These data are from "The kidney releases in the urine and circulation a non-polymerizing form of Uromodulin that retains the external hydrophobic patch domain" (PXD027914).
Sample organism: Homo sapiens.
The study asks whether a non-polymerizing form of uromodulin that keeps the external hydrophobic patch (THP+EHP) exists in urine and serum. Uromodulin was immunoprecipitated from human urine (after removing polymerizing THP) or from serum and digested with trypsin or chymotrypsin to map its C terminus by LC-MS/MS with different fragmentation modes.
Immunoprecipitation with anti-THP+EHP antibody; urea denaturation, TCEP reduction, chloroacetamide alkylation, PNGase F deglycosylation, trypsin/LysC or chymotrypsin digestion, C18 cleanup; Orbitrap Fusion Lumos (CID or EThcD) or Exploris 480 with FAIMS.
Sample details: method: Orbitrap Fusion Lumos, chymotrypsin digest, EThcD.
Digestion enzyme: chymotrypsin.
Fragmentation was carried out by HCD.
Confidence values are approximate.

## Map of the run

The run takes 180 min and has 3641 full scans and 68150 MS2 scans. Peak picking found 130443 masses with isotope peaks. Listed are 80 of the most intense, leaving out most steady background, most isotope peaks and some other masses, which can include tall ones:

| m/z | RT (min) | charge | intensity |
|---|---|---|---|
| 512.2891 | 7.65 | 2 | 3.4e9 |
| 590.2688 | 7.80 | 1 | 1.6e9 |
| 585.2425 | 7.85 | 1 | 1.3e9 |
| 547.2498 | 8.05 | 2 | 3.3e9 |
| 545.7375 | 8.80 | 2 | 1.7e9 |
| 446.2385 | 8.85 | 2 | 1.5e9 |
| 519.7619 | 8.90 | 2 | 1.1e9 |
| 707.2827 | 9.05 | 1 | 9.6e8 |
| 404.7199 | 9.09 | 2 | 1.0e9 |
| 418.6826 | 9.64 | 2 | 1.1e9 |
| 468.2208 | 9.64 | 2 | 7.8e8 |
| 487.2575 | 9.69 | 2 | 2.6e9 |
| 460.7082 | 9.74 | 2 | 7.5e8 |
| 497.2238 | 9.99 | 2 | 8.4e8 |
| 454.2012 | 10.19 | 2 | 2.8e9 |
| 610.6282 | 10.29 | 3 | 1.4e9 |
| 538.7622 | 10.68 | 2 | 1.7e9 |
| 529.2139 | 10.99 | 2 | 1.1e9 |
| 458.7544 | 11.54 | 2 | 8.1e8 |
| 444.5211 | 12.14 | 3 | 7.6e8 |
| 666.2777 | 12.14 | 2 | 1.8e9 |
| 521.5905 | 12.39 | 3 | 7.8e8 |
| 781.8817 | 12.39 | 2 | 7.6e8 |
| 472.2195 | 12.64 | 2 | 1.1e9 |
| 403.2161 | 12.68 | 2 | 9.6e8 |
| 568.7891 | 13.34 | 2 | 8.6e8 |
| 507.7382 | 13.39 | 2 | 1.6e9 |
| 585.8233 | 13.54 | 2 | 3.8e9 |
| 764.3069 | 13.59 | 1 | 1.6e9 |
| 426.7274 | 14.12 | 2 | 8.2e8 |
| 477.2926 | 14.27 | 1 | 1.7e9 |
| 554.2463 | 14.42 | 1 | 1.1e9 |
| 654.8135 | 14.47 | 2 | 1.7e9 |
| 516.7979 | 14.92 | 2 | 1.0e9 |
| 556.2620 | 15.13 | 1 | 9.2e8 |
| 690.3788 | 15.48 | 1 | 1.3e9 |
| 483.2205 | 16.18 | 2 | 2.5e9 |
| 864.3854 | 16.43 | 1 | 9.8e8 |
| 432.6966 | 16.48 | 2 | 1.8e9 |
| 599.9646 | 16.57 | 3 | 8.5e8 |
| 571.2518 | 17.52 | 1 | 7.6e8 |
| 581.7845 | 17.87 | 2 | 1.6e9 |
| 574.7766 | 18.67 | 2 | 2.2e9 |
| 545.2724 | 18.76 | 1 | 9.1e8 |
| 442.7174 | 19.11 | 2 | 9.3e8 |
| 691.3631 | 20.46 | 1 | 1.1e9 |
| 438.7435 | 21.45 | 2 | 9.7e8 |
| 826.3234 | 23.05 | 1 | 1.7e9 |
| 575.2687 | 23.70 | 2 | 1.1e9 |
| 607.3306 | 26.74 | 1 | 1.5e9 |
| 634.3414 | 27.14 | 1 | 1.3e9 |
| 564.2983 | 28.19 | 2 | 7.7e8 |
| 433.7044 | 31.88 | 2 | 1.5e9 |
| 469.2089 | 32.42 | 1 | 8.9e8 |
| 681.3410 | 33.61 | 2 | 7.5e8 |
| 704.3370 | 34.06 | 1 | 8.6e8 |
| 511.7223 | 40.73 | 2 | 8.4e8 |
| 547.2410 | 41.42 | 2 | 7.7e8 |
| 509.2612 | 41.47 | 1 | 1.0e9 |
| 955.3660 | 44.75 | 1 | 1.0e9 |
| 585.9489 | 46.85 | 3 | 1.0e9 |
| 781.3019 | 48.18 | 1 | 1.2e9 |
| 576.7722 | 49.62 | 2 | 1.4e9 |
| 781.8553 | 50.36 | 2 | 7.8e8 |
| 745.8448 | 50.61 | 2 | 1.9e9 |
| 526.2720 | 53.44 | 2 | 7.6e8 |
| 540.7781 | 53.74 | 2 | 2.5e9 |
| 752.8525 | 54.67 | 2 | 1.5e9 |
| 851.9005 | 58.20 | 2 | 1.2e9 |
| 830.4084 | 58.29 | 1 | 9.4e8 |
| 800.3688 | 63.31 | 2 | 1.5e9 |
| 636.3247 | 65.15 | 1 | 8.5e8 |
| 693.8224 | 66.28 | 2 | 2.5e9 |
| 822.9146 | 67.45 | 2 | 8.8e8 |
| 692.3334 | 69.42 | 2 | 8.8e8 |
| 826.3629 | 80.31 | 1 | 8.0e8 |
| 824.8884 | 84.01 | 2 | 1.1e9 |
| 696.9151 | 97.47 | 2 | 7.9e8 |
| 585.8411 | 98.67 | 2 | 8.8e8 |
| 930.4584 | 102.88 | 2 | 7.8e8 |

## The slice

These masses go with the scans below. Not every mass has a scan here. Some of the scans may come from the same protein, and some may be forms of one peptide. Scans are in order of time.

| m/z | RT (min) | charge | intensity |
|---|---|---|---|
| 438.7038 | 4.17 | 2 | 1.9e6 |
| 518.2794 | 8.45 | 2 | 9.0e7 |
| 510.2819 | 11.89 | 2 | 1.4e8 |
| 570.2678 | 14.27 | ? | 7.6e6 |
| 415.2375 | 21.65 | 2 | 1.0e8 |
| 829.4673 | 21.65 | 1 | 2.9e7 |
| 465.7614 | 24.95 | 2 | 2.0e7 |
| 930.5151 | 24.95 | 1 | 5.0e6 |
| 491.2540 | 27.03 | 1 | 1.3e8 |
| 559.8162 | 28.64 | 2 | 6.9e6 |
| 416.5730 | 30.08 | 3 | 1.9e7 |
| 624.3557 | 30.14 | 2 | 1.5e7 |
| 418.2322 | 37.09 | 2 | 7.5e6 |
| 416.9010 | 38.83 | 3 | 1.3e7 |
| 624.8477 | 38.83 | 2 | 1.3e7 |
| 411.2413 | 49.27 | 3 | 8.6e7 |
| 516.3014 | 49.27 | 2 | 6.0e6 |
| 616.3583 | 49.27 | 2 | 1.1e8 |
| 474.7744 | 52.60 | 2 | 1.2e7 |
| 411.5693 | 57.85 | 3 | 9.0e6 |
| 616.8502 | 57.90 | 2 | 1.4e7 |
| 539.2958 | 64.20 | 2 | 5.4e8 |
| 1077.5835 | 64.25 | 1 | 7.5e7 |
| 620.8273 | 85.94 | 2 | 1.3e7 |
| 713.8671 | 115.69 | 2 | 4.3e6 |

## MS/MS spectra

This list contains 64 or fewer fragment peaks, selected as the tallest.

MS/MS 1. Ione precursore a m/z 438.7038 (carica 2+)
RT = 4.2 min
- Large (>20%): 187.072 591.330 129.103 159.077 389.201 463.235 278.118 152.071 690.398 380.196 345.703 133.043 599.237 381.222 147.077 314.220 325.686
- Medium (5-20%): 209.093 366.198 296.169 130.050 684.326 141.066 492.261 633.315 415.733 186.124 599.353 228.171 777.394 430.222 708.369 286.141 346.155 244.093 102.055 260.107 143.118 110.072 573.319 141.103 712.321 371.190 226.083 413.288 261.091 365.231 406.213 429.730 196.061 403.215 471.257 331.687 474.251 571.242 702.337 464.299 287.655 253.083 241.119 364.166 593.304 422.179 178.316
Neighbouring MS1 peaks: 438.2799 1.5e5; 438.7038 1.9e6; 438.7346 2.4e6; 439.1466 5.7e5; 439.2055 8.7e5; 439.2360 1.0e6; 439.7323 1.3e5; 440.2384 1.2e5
Best candidate: unassigned

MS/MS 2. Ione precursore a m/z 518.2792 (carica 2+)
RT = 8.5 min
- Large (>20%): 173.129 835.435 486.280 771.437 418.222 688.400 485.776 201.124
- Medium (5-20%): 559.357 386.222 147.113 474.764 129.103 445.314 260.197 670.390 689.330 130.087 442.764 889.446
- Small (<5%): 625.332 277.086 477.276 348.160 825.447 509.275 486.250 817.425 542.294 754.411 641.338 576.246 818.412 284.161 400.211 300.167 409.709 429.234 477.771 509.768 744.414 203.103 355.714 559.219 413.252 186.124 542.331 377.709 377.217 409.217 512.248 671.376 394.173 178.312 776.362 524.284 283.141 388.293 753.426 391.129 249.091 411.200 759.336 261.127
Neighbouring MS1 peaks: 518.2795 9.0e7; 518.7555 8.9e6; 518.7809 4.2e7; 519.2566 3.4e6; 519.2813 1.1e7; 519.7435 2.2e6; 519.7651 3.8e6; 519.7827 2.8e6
Best candidate: SLM(ox)ENGKIK
Match probability: 99%
Ions assigned:
ion	m/z
y_1	147.11
y_2	260.20
y_3	388.29
y_4	445.31
y_5	559.36
y_6	688.40
y_7	835.44
y_7++	418.22
y_8++	474.76
b_2	201.12
b_3	348.16
b_7	776.36
b_8	889.45
y_1-H2O	129.10
y_1-NH3	130.09
y_5-NH3	542.33
y_6-H2O	670.39
y_6-NH3	671.38
y_7-CH4SO	771.44
y_7-H2O	817.43
y_7-NH3	818.41
y_7-CH4SO++	386.22
y_7-H2O++	409.22
y_7-NH3++	409.71
y_8-CH4SO++	442.76
b_3-CH4SO	284.16
b_7-NH3	759.34
b_8-CH4SO	825.45
a_2	173.13
parent-CH4SO++	486.28
parent-H2O++	509.28
parent-NH3++	509.77
int GK	186.12
int M(ox)E-CO	249.09
int LM(ox)	261.13
int M(ox)E	277.09
int NGK	300.17
int M(ox)EN	391.13
int NGKI	413.25

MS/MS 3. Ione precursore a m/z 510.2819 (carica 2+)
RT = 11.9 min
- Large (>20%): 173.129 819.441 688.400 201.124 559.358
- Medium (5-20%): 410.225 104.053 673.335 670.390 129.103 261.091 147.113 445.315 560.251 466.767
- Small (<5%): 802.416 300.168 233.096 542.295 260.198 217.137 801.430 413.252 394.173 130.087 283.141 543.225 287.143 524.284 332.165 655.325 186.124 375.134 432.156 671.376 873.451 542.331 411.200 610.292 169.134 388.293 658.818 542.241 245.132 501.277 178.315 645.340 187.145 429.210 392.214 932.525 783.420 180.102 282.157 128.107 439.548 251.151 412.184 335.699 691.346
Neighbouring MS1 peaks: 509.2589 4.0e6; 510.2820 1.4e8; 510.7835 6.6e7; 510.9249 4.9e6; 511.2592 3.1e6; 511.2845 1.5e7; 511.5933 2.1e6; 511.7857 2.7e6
Against scan 2, this peptide measures about 15.99 Da lighter. The peaks in common include scan 2's b_2, y_1, y_2, y_3, y_4, y_5 and y_6. Shifted by that mass, divided by the ion's charge: scan 2's b_3 to 332.17, b_8 to 873.45, y_7 to 819.44, y_7++ to 410.23, y_8++ to 466.77.
Best candidate: SLMENGKIK
Match probability: 99%
Ions assigned:
ion	m/z
y_1	147.11
y_2	260.20
y_3	388.29
y_4	445.32
y_5	559.36
y_6	688.40
y_7	819.44
y_7++	410.23
y_8	932.53
y_8++	466.77
b_2	201.12
b_3	332.17
b_8	873.45
y_1-H2O	129.10
y_1-NH3	130.09
y_5-NH3	542.33
y_6-H2O	670.39
y_6-NH3	671.38
y_6-H2O++	335.70
y_7-H2O	801.43
y_7-NH3	802.42
a_2	173.13
parent-H2O++	501.28
int GK	186.12
int LM-CO	217.14
int ME-CO	233.10
int LM	245.13
int ME	261.09
int NGK	300.17
int MEN	375.13
int NGKI	413.25
int ENGK	429.21
int MENG	432.16
imm M	104.05

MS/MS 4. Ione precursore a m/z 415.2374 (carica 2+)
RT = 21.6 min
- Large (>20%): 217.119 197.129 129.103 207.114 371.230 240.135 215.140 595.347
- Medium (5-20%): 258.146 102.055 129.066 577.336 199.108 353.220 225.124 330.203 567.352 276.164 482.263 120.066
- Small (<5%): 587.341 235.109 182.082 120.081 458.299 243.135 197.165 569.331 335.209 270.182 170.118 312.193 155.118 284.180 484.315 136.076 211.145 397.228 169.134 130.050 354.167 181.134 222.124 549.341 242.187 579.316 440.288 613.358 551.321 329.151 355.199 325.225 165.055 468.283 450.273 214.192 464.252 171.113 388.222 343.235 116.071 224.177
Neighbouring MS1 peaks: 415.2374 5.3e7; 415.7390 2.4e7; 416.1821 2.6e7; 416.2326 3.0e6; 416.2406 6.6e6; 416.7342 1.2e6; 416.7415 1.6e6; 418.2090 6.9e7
Best candidate: EIEKIPT
Match probability: 99%
Ions assigned:
ion	m/z
y_1	120.07
y_2	217.12
y_3	330.20
y_4	458.30
y_5	587.34
b_2	243.14
b_5	613.36
y_2-H2O	199.11
y_3-H2O	312.19
y_4-H2O	440.29
y_5-H2O	569.33
b_2-H2O	225.12
b_3-H2O	354.17
b_4-H2O	482.26
b_5-H2O	595.35
a_1	102.06
a_2	215.14
int IEK-H2O	353.22
int IEK	371.23
int EKIP	468.28
int IEKI	484.32

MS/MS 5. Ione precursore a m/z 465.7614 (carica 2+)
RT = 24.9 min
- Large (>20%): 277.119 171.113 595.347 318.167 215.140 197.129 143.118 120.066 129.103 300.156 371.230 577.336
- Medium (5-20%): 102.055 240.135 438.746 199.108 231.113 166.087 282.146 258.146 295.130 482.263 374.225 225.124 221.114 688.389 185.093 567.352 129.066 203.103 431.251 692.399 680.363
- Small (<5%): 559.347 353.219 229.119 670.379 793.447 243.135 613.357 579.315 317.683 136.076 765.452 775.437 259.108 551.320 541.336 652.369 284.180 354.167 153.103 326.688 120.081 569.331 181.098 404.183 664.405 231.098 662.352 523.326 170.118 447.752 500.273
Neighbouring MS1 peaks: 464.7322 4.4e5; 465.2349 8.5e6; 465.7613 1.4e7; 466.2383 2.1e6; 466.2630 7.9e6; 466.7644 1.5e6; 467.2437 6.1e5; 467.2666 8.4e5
Against scan 4, this peptide measures about 101.05 Da heavier. Recurring here: scan 4's b_2, b_5 and y_1. Shifted by that mass: that scan's y_2 to 318.17 (y_3 here), y_3 to 431.25 (y_4 here), y_4 to 559.35 (y_5 here), y_5 to 688.39 (y_6 here).
Best candidate: EIEKIPTT
Match probability: 99%
Ions assigned:
ion	m/z
y_1	120.07
y_2	221.11
y_3	318.17
y_4	431.25
y_5	559.35
y_6	688.39
b_2	243.14
b_4	500.27
b_5	613.36
y_2-H2O	203.10
y_3-H2O	300.16
y_5-H2O	541.34
y_6-H2O	670.38
b_2-H2O	225.12
b_3-H2O	354.17
b_4-H2O	482.26
b_5-H2O	595.35
b_6-H2O	692.40
b_7-H2O	793.45
a_1	102.06
a_2	215.14
int IEK-H2O	353.22
int IEK	371.23

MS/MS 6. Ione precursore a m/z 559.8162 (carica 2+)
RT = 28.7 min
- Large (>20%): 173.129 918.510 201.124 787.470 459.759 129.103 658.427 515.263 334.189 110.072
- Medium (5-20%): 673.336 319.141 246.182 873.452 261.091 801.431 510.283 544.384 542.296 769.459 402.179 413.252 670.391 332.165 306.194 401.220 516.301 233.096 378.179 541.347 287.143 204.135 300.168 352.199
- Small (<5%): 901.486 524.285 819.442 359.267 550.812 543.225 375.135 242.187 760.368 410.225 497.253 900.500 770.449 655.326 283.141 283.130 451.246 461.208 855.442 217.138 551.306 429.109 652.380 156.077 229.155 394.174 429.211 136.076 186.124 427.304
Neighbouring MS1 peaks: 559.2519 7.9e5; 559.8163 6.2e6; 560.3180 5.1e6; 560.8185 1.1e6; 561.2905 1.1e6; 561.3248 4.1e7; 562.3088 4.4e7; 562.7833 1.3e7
Against scan 3, the neutral mass is about 99.07 Da heavier. The peaks in common include scan 3's b_2, b_3 and b_8. Moved by the same mass: scan 3's y_1 to 246.18 (y_2 here), y_2 to 359.27 (y_3 here), y_4 to 544.38 (y_5 here), y_5 to 658.43 (y_6 here), y_6 to 787.47 (y_7 here).
Best candidate: SLMENGKIKV
Match probability: 99%
Ions assigned:
ion	m/z
y_2	246.18
y_3	359.27
y_5	544.38
y_6	658.43
y_7	787.47
y_8	918.51
y_8++	459.76
y_9++	516.30
b_2	201.12
b_3	332.17
b_4	461.21
b_7	760.37
b_8	873.45
y_2-NH3	229.16
y_7-H2O	769.46
y_7-NH3	770.45
y_8-H2O	900.50
y_8-NH3	901.49
y_8-NH3++	451.25
b_8-H2O	855.44
a_2	173.13
parent-H2O++	550.81
parent-NH3++	551.31
int GK	186.12
int ME-CO	233.10
int KI	242.19
int ME	261.09
int NGK	300.17
int MEN	375.14
int NGKI	413.25
int GKIK	427.30
int ENGK	429.21

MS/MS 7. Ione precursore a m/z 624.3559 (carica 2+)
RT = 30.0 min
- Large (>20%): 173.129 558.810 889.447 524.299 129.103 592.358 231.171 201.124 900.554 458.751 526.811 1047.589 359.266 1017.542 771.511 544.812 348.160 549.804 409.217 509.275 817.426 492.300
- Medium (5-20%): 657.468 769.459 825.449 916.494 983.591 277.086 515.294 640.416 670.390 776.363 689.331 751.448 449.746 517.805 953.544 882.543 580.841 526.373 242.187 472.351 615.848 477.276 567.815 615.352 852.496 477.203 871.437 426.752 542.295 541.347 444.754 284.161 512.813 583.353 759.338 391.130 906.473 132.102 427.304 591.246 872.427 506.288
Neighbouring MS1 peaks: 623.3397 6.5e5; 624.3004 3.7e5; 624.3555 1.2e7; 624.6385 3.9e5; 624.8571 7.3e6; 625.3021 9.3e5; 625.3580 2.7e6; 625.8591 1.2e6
Compared with scan 2, this peptide measures about 212.15 Da heavier. Recurring here: scan 2's b_2, b_3, b_7 and b_8. Shifted by that mass: that scan's y_1 to 359.27 (y_3 here), y_2 to 472.35 (y_4 here), y_4 to 657.47 (y_6 here), y_5 to 771.51 (y_7 here), y_6 to 900.55 (y_8 here).
Best candidate: SLM(ox)ENGKIKVL
Match probability: 99%
Ions assigned:
ion	m/z
y_1	132.10
y_2	231.17
y_3	359.27
y_4	472.35
y_6	657.47
y_7	771.51
y_8	900.55
y_9	1047.59
y_9++	524.30
y_10++	580.84
b_2	201.12
b_3	348.16
b_4	477.20
b_5	591.25
b_7	776.36
b_8	889.45
b_9	1017.54
b_9++	509.28
b_10++	558.81
y_8-H2O	882.54
y_9-CH4SO	983.59
y_9-CH4SO++	492.30
y_9-H2O++	515.29
b_3-CH4SO	284.16
b_7-NH3	759.34
b_8-CH4SO	825.45
b_8-H2O	871.44
b_8-NH3	872.43
b_9-CH4SO	953.54
b_10-H2O++	549.80
a_2	173.13
parent-CH4SO++	592.36
parent-H2O++	615.35
parent-NH3++	615.85
int KI	242.19
int M(ox)E	277.09
int M(ox)EN	391.13
int GKIK	427.30

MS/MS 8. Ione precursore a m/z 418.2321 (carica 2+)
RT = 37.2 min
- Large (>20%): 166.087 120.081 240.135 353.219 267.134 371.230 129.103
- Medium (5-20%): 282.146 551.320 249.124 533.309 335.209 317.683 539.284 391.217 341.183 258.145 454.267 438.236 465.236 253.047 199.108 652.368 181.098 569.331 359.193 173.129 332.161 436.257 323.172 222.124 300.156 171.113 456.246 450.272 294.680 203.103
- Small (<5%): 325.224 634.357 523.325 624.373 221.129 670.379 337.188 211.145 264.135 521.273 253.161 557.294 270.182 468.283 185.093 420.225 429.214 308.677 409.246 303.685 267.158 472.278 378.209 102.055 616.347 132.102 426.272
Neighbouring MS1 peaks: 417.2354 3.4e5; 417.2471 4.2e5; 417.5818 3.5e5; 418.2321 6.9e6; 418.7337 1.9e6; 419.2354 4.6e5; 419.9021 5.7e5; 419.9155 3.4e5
Best candidate: EKIPTTF
Match probability: 99%
Ions assigned:
ion	m/z
y_1	166.09
y_2	267.13
y_4	465.24
b_2	258.15
b_3	371.23
b_4	468.28
b_5	569.33
b_6	670.38
y_2-H2O	249.12
b_2-H2O	240.14
b_3-H2O	353.22
b_4-H2O	450.27
b_5-H2O	551.32
b_6-H2O	652.37
a_1	102.06
int PT-CO	171.11
int PT-H2O	181.10
int TT-H2O	185.09
int PT	199.11
int TT	203.10
int IP	211.15
int PTT-H2O	282.15
int PTT	300.16
imm F	120.08

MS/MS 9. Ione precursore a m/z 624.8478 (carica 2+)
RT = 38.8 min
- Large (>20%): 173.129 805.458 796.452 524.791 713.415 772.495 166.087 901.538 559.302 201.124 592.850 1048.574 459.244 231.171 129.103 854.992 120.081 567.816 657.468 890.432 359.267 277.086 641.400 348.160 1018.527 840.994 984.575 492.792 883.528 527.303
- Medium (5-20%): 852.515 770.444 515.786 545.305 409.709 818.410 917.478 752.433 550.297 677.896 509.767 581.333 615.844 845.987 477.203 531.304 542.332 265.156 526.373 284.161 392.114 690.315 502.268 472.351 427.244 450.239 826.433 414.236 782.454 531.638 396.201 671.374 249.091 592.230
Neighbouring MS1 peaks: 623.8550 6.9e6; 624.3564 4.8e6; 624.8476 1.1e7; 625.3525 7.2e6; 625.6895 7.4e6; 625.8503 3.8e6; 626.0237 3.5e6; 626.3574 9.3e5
Compared with scan 7, this peptide measures about 0.98 Da heavier. Shared peaks include that scan's b_2, b_3, b_4, y_2, y_3, y_4 and y_6. Moved by the same mass, divided by the ion's charge: scan 7's b_5 to 592.23, b_8 to 890.43, b_9 to 1018.53, b_9++ to 509.77, b_10++ to 559.30.
Best candidate: SLM(ox)EN(deam)GKIKVL
Match probability: 99%
Ions assigned:
ion	m/z
y_2	231.17
y_3	359.27
y_4	472.35
y_6	657.47
y_7	772.50
y_8	901.54
y_9	1048.57
y_9++	524.79
y_10++	581.33
b_2	201.12
b_3	348.16
b_4	477.20
b_5	592.23
b_8	890.43
b_9	1018.53
b_9++	509.77
b_10++	559.30
y_8-H2O	883.53
y_9-CH4SO	984.58
y_9-CH4SO++	492.79
y_9-H2O++	515.79
b_3-CH4SO	284.16
b_8-CH4SO	826.43
b_10-H2O++	550.30
a_2	173.13
parent-CH4SO++	592.85
parent-H2O++	615.84
int M(ox)E-CO	249.09
int M(ox)E	277.09
int M(ox)EN(deam)	392.11
int N(deam)GKI	414.24

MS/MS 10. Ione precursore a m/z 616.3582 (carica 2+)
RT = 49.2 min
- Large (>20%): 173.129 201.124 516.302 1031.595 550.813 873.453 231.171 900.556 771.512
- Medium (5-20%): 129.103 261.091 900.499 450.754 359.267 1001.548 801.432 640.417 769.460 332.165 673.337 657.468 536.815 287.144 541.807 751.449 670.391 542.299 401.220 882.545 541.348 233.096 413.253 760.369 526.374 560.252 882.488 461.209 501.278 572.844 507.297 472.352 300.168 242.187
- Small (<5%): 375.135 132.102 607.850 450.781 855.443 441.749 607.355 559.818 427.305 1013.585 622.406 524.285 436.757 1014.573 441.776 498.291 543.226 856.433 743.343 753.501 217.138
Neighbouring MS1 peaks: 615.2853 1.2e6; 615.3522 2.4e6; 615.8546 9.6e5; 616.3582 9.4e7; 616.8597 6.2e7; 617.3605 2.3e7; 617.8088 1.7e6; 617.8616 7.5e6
Against scan 7, the neutral mass is about 16.00 Da lighter. Recurring here: that scan's b_2, y_1, y_2, y_3, y_4, y_6, y_7 and y_8. Shifted by that mass: that scan's b_3 to 332.17, b_4 to 461.21, b_7 to 760.37, b_8 to 873.45, b_9 to 1001.55.
Best candidate: SLMENGKIKVL
Match probability: 99%
Ions assigned:
ion	m/z
y_1	132.10
y_2	231.17
y_3	359.27
y_4	472.35
y_6	657.47
y_7	771.51
y_8	900.56
y_8++	450.78
y_9	1031.60
y_9++	516.30
y_10++	572.84
b_2	201.12
b_3	332.17
b_4	461.21
b_7	760.37
b_8	873.45
b_9	1001.55
b_9++	501.28
b_10++	550.81
y_8-H2O	882.55
y_8-H2O++	441.78
y_9-H2O	1013.59
y_9-NH3	1014.57
y_9-H2O++	507.30
b_7-NH3	743.34
b_8-H2O	855.44
b_8-NH3	856.43
b_10-H2O++	541.81
b_10-NH3++	542.30
a_2	173.13
parent-H2O++	607.36
parent-NH3++	607.85
int ME-CO	233.10
int KI	242.19
int ME	261.09
int NGK	300.17
int MEN	375.14
int NGKI	413.25
int GKIK	427.31

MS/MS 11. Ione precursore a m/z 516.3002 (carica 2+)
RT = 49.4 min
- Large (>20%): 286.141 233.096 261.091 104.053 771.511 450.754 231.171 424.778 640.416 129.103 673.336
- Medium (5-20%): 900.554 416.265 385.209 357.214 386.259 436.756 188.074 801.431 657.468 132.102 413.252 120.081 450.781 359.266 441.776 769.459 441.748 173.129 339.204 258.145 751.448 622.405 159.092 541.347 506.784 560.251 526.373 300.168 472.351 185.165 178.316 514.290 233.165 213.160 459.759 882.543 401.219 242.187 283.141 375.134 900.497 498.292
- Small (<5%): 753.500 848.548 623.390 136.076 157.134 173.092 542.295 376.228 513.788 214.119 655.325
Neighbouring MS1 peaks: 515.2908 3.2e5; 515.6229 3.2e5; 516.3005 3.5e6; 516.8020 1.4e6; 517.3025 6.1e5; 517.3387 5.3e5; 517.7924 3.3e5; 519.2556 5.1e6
Against scan 10, this peptide measures about 200.12 Da lighter. Recurring here: that scan's y_1, y_2, y_3, y_4, y_6, y_7, y_8 and y_8++. Shifted by that mass, divided by the ion's charge: that scan's b_4 to 261.09 (b_2 here), b_7 to 560.25 (b_5 here), b_8 to 673.34 (b_6 here), b_9 to 801.43 (b_7 here), b_9++ to 401.22 (b_7++ here).
Best candidate: MENGKIKVL
Match probability: 99%
Ions assigned:
ion	m/z
y_1	132.10
y_2	231.17
y_3	359.27
y_4	472.35
y_6	657.47
y_7	771.51
y_7++	386.26
y_8	900.55
y_8++	450.78
b_2	261.09
b_3	375.13
b_5	560.25
b_6	673.34
b_7	801.43
b_7++	401.22
b_8	900.50
b_8++	450.75
y_2-H2O	213.16
y_8-H2O	882.54
y_8-H2O++	441.78
b_6-H2O	655.33
b_8-H2O++	441.75
a_2	233.10
int KI	242.19
int NGK	300.17
int NGKI	413.25
imm M	104.05

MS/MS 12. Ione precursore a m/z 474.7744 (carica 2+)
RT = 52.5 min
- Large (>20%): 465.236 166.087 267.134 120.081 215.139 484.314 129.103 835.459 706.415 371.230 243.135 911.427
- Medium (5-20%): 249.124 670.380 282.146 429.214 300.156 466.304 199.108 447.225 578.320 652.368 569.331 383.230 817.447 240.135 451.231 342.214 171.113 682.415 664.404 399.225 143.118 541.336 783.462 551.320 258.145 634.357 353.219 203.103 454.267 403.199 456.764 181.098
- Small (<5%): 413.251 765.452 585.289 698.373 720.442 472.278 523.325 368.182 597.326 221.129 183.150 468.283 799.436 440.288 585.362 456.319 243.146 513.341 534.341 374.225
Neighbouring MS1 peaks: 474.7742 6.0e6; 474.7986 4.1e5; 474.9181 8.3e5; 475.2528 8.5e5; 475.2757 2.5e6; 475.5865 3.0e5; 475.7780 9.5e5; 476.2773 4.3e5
Compared with scan 8, the neutral mass is about 113.08 Da heavier. Shared peaks include that scan's y_1, y_2 and y_4. Moved by the same mass: scan 8's b_2 to 371.23 (b_3 here), b_3 to 484.31 (b_4 here), b_5 to 682.42 (b_6 here), b_6 to 783.46 (b_7 here).
Best candidate: IEKIPTTF
Match probability: 99%
Ions assigned:
ion	m/z
y_1	166.09
y_2	267.13
y_3	368.18
y_4	465.24
y_5	578.32
y_6	706.42
y_7	835.46
b_2	243.14
b_3	371.23
b_4	484.31
b_6	682.42
b_7	783.46
y_2-H2O	249.12
y_4-H2O	447.23
y_7-H2O	817.45
b_3-H2O	353.22
b_4-H2O	466.30
b_6-H2O	664.40
b_7-H2O	765.45
b_7-H2O++	383.23
a_2	215.14
a_4	456.32
int PT-CO	171.11
int PT-H2O	181.10
int PT	199.11
int TT	203.10
int EK-H2O	240.14
int EK	258.15
int PTT-H2O	282.15
int PTT	300.16
int KIPT	440.29
int EKIP	468.28
imm F	120.08

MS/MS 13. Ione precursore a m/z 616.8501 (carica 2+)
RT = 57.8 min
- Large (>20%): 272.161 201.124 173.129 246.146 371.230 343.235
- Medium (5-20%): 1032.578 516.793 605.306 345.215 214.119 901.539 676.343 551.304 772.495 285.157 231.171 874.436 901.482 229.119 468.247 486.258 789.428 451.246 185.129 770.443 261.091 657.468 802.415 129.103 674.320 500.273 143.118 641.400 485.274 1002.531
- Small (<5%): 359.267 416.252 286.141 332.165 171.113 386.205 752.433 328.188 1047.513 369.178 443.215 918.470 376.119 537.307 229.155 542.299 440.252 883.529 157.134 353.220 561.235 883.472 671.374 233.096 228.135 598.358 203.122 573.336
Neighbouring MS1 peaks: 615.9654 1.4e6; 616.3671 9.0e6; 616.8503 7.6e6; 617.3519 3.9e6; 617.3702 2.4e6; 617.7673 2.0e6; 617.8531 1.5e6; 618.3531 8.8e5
Against scan 10, this peptide measures about 0.98 Da heavier. Shared peaks include scan 10's b_2, b_3, y_2, y_3 and y_6. Shifted by that mass, divided by the ion's charge: scan 10's b_8 to 874.44, b_9 to 1002.53, b_10++ to 551.30, y_7 to 772.50, y_8 to 901.54.
Best candidate: SLMEN(deam)GKIKVL
Match probability: 99%
Ions assigned:
ion	m/z
y_2	231.17
y_3	359.27
y_6	657.47
y_7	772.50
y_8	901.54
y_9	1032.58
y_9++	516.79
y_10++	573.34
b_2	201.12
b_3	332.17
b_8	874.44
b_9	1002.53
b_10++	551.30
y_8-H2O	883.53
b_10-H2O++	542.30
a_2	173.13
int MEN(deam)	376.12

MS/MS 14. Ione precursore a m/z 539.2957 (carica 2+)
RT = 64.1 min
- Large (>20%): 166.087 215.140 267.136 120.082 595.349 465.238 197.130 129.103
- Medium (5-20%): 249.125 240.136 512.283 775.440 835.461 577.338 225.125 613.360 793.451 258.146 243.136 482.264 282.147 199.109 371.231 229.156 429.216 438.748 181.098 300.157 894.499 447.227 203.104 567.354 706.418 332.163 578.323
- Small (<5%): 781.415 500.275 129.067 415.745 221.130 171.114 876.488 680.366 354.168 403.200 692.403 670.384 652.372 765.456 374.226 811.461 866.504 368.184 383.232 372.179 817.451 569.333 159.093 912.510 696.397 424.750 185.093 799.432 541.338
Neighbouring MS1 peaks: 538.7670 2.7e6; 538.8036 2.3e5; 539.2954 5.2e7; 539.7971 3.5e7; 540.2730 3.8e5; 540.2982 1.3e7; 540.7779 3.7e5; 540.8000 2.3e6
Compared with scan 12, this peptide measures about 129.04 Da heavier. The peaks in common include that scan's y_1, y_2, y_3, y_4, y_5, y_6 and y_7. Shifted by that mass: that scan's b_2 to 372.18 (b_3 here), b_3 to 500.28 (b_4 here), b_4 to 613.36 (b_5 here), b_6 to 811.46 (b_7 here), b_7 to 912.51 (b_8 here).
Best candidate: EIEKIPTTF
Match probability: 99%
Ions assigned:
ion	m/z
y_1	166.09
y_2	267.14
y_3	368.18
y_4	465.24
y_5	578.32
y_6	706.42
y_7	835.46
b_2	243.14
b_3	372.18
b_4	500.28
b_5	613.36
b_7	811.46
b_8	912.51
y_2-H2O	249.13
y_4-H2O	447.23
y_7-H2O	817.45
b_2-H2O	225.13
b_3-H2O	354.17
b_4-H2O	482.26
b_5-H2O	595.35
b_6-H2O	692.40
b_7-H2O	793.45
b_8-H2O	894.50
a_2	215.14
int PT-CO	171.11
int PT-H2O	181.10
int TT-H2O	185.09
int PT	199.11
int TT	203.10
int EK-H2O	240.14
int EK	258.15
int PTT-H2O	282.15
int PTT	300.16
int IEK	371.23
imm F	120.08

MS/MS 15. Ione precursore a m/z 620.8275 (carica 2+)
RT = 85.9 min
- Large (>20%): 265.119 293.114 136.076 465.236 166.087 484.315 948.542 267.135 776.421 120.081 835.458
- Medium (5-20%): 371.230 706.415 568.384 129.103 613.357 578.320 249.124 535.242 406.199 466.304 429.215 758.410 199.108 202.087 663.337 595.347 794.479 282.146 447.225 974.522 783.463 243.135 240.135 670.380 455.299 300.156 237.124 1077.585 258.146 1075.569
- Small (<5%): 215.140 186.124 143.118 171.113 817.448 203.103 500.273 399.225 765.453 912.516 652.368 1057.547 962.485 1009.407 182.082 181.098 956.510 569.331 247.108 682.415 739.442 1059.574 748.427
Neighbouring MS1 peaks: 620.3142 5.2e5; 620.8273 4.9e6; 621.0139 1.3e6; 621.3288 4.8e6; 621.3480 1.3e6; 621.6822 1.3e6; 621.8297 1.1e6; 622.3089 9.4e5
Relative to scan 14, this peptide measures about 163.06 Da heavier. The peaks in common include scan 14's y_1, y_2, y_4, y_5, y_6 and y_7. Shifted by that mass: scan 14's b_2 to 406.20 (b_3 here), b_3 to 535.24 (b_4 here), b_4 to 663.34 (b_5 here), b_5 to 776.42 (b_6 here), b_7 to 974.52 (b_8 here).
Best candidate: YEIEKIPTTF
Match probability: 99%
Ions assigned:
ion	m/z
y_1	166.09
y_2	267.14
y_4	465.24
y_5	578.32
y_6	706.42
y_7	835.46
y_8	948.54
y_9	1077.59
b_2	293.11
b_3	406.20
b_4	535.24
b_5	663.34
b_6	776.42
b_8	974.52
b_9	1075.57
y_2-H2O	249.12
y_4-H2O	447.23
y_7-H2O	817.45
y_9-H2O	1059.57
b_6-H2O	758.41
b_8-H2O	956.51
a_2	265.12
a_6	748.43
int PT-CO	171.11
int PT-H2O	181.10
int PT	199.11
int TT	203.10
int EI-CO	215.14
int EK-H2O	240.14
int EI	243.14
int EK	258.15
int PTT-H2O	282.15
int PTT	300.16
int IEK	371.23
int IEKI	484.32
int EIEK	500.27
imm F	120.08
imm Y	136.08

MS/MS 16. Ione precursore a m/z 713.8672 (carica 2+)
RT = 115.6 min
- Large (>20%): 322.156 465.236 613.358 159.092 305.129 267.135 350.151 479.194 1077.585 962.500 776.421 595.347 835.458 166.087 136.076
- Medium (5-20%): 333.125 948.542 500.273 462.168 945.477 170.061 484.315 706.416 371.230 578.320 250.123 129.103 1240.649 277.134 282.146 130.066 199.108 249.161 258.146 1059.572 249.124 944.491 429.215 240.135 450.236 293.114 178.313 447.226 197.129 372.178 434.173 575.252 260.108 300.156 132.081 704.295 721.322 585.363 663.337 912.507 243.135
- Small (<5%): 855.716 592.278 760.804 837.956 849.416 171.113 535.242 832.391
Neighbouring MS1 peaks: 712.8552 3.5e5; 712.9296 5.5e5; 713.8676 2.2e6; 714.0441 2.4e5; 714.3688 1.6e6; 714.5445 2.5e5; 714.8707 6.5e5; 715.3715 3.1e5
Relative to scan 15, this peptide measures about 186.08 Da heavier. Recurring here: scan 15's y_1, y_2, y_4, y_5, y_6, y_7, y_8 and y_9. Shifted by that mass: that scan's b_2 to 479.19 (b_3 here), b_3 to 592.28 (b_4 here), b_4 to 721.32 (b_5 here), b_5 to 849.42 (b_6 here), b_6 to 962.50 (b_7 here).
Best candidate: WYEIEKIPTTF
Match probability: 99%
Ions assigned:
ion	m/z
y_1	166.09
y_2	267.14
y_4	465.24
y_5	578.32
y_6	706.42
y_7	835.46
y_8	948.54
y_9	1077.59
y_10	1240.65
b_2	350.15
b_3	479.19
b_4	592.28
b_5	721.32
b_6	849.42
b_7	962.50
y_2-H2O	249.12
y_4-H2O	447.23
b_6-NH3	832.39
b_7-H2O	944.49
b_7-NH3	945.48
a_2	322.16
int PT-CO	171.11
int PT	199.11
int EK-H2O	240.14
int EI	243.14
int EK	258.15
int PTT-H2O	282.15
int YE	293.11
int PTT	300.16
int IEK	371.23
int EIE	372.18
int IEKI	484.32
int EIEK	500.27
int YEIE	535.24
imm Y	136.08
imm W	159.09

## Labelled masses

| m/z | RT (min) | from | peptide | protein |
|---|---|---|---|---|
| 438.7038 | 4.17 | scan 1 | unlabelled | - |
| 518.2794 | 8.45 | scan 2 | SLM(ox)ENGKIK | APOD |
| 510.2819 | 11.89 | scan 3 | SLMENGKIK | APOD |
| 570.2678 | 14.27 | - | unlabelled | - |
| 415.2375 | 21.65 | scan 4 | EIEKIPT | APOD |
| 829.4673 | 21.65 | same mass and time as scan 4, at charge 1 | EIEKIPT | APOD |
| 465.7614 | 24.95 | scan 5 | EIEKIPTT | APOD |
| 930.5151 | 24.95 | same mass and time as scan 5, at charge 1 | EIEKIPTT | APOD |
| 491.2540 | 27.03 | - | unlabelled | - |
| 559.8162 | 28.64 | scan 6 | SLMENGKIKV | APOD |
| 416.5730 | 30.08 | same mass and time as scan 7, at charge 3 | SLM(ox)ENGKIKVL | APOD |
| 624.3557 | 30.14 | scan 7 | SLM(ox)ENGKIKVL | APOD |
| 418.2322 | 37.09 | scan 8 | EKIPTTF | APOD |
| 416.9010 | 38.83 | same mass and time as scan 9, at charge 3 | SLM(ox)EN(deam)GKIKVL | APOD |
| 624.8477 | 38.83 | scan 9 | SLM(ox)EN(deam)GKIKVL | APOD |
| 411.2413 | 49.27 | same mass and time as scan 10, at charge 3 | SLMENGKIKVL | APOD |
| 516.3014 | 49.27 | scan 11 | MENGKIKVL | APOD |
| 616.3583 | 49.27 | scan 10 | SLMENGKIKVL | APOD |
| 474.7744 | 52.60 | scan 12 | IEKIPTTF | APOD |
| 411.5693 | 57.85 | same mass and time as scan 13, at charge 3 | SLMEN(deam)GKIKVL | APOD |
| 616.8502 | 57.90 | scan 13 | SLMEN(deam)GKIKVL | APOD |
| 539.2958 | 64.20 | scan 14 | EIEKIPTTF | APOD |
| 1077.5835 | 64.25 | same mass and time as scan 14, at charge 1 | EIEKIPTTF | APOD |
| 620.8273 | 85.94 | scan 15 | YEIEKIPTTF | APOD |
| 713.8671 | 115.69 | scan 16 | WYEIEKIPTTF | APOD |

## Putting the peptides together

- Scans 2, 3, 4, 5, 6, 7, 8, 9, 10, 11, 12, 13, 14, 15 and 16: 11 peptides of Apolipoprotein D (APOD, P05090). These scans cover residues 46-56 and 67-77 of its 189 residues.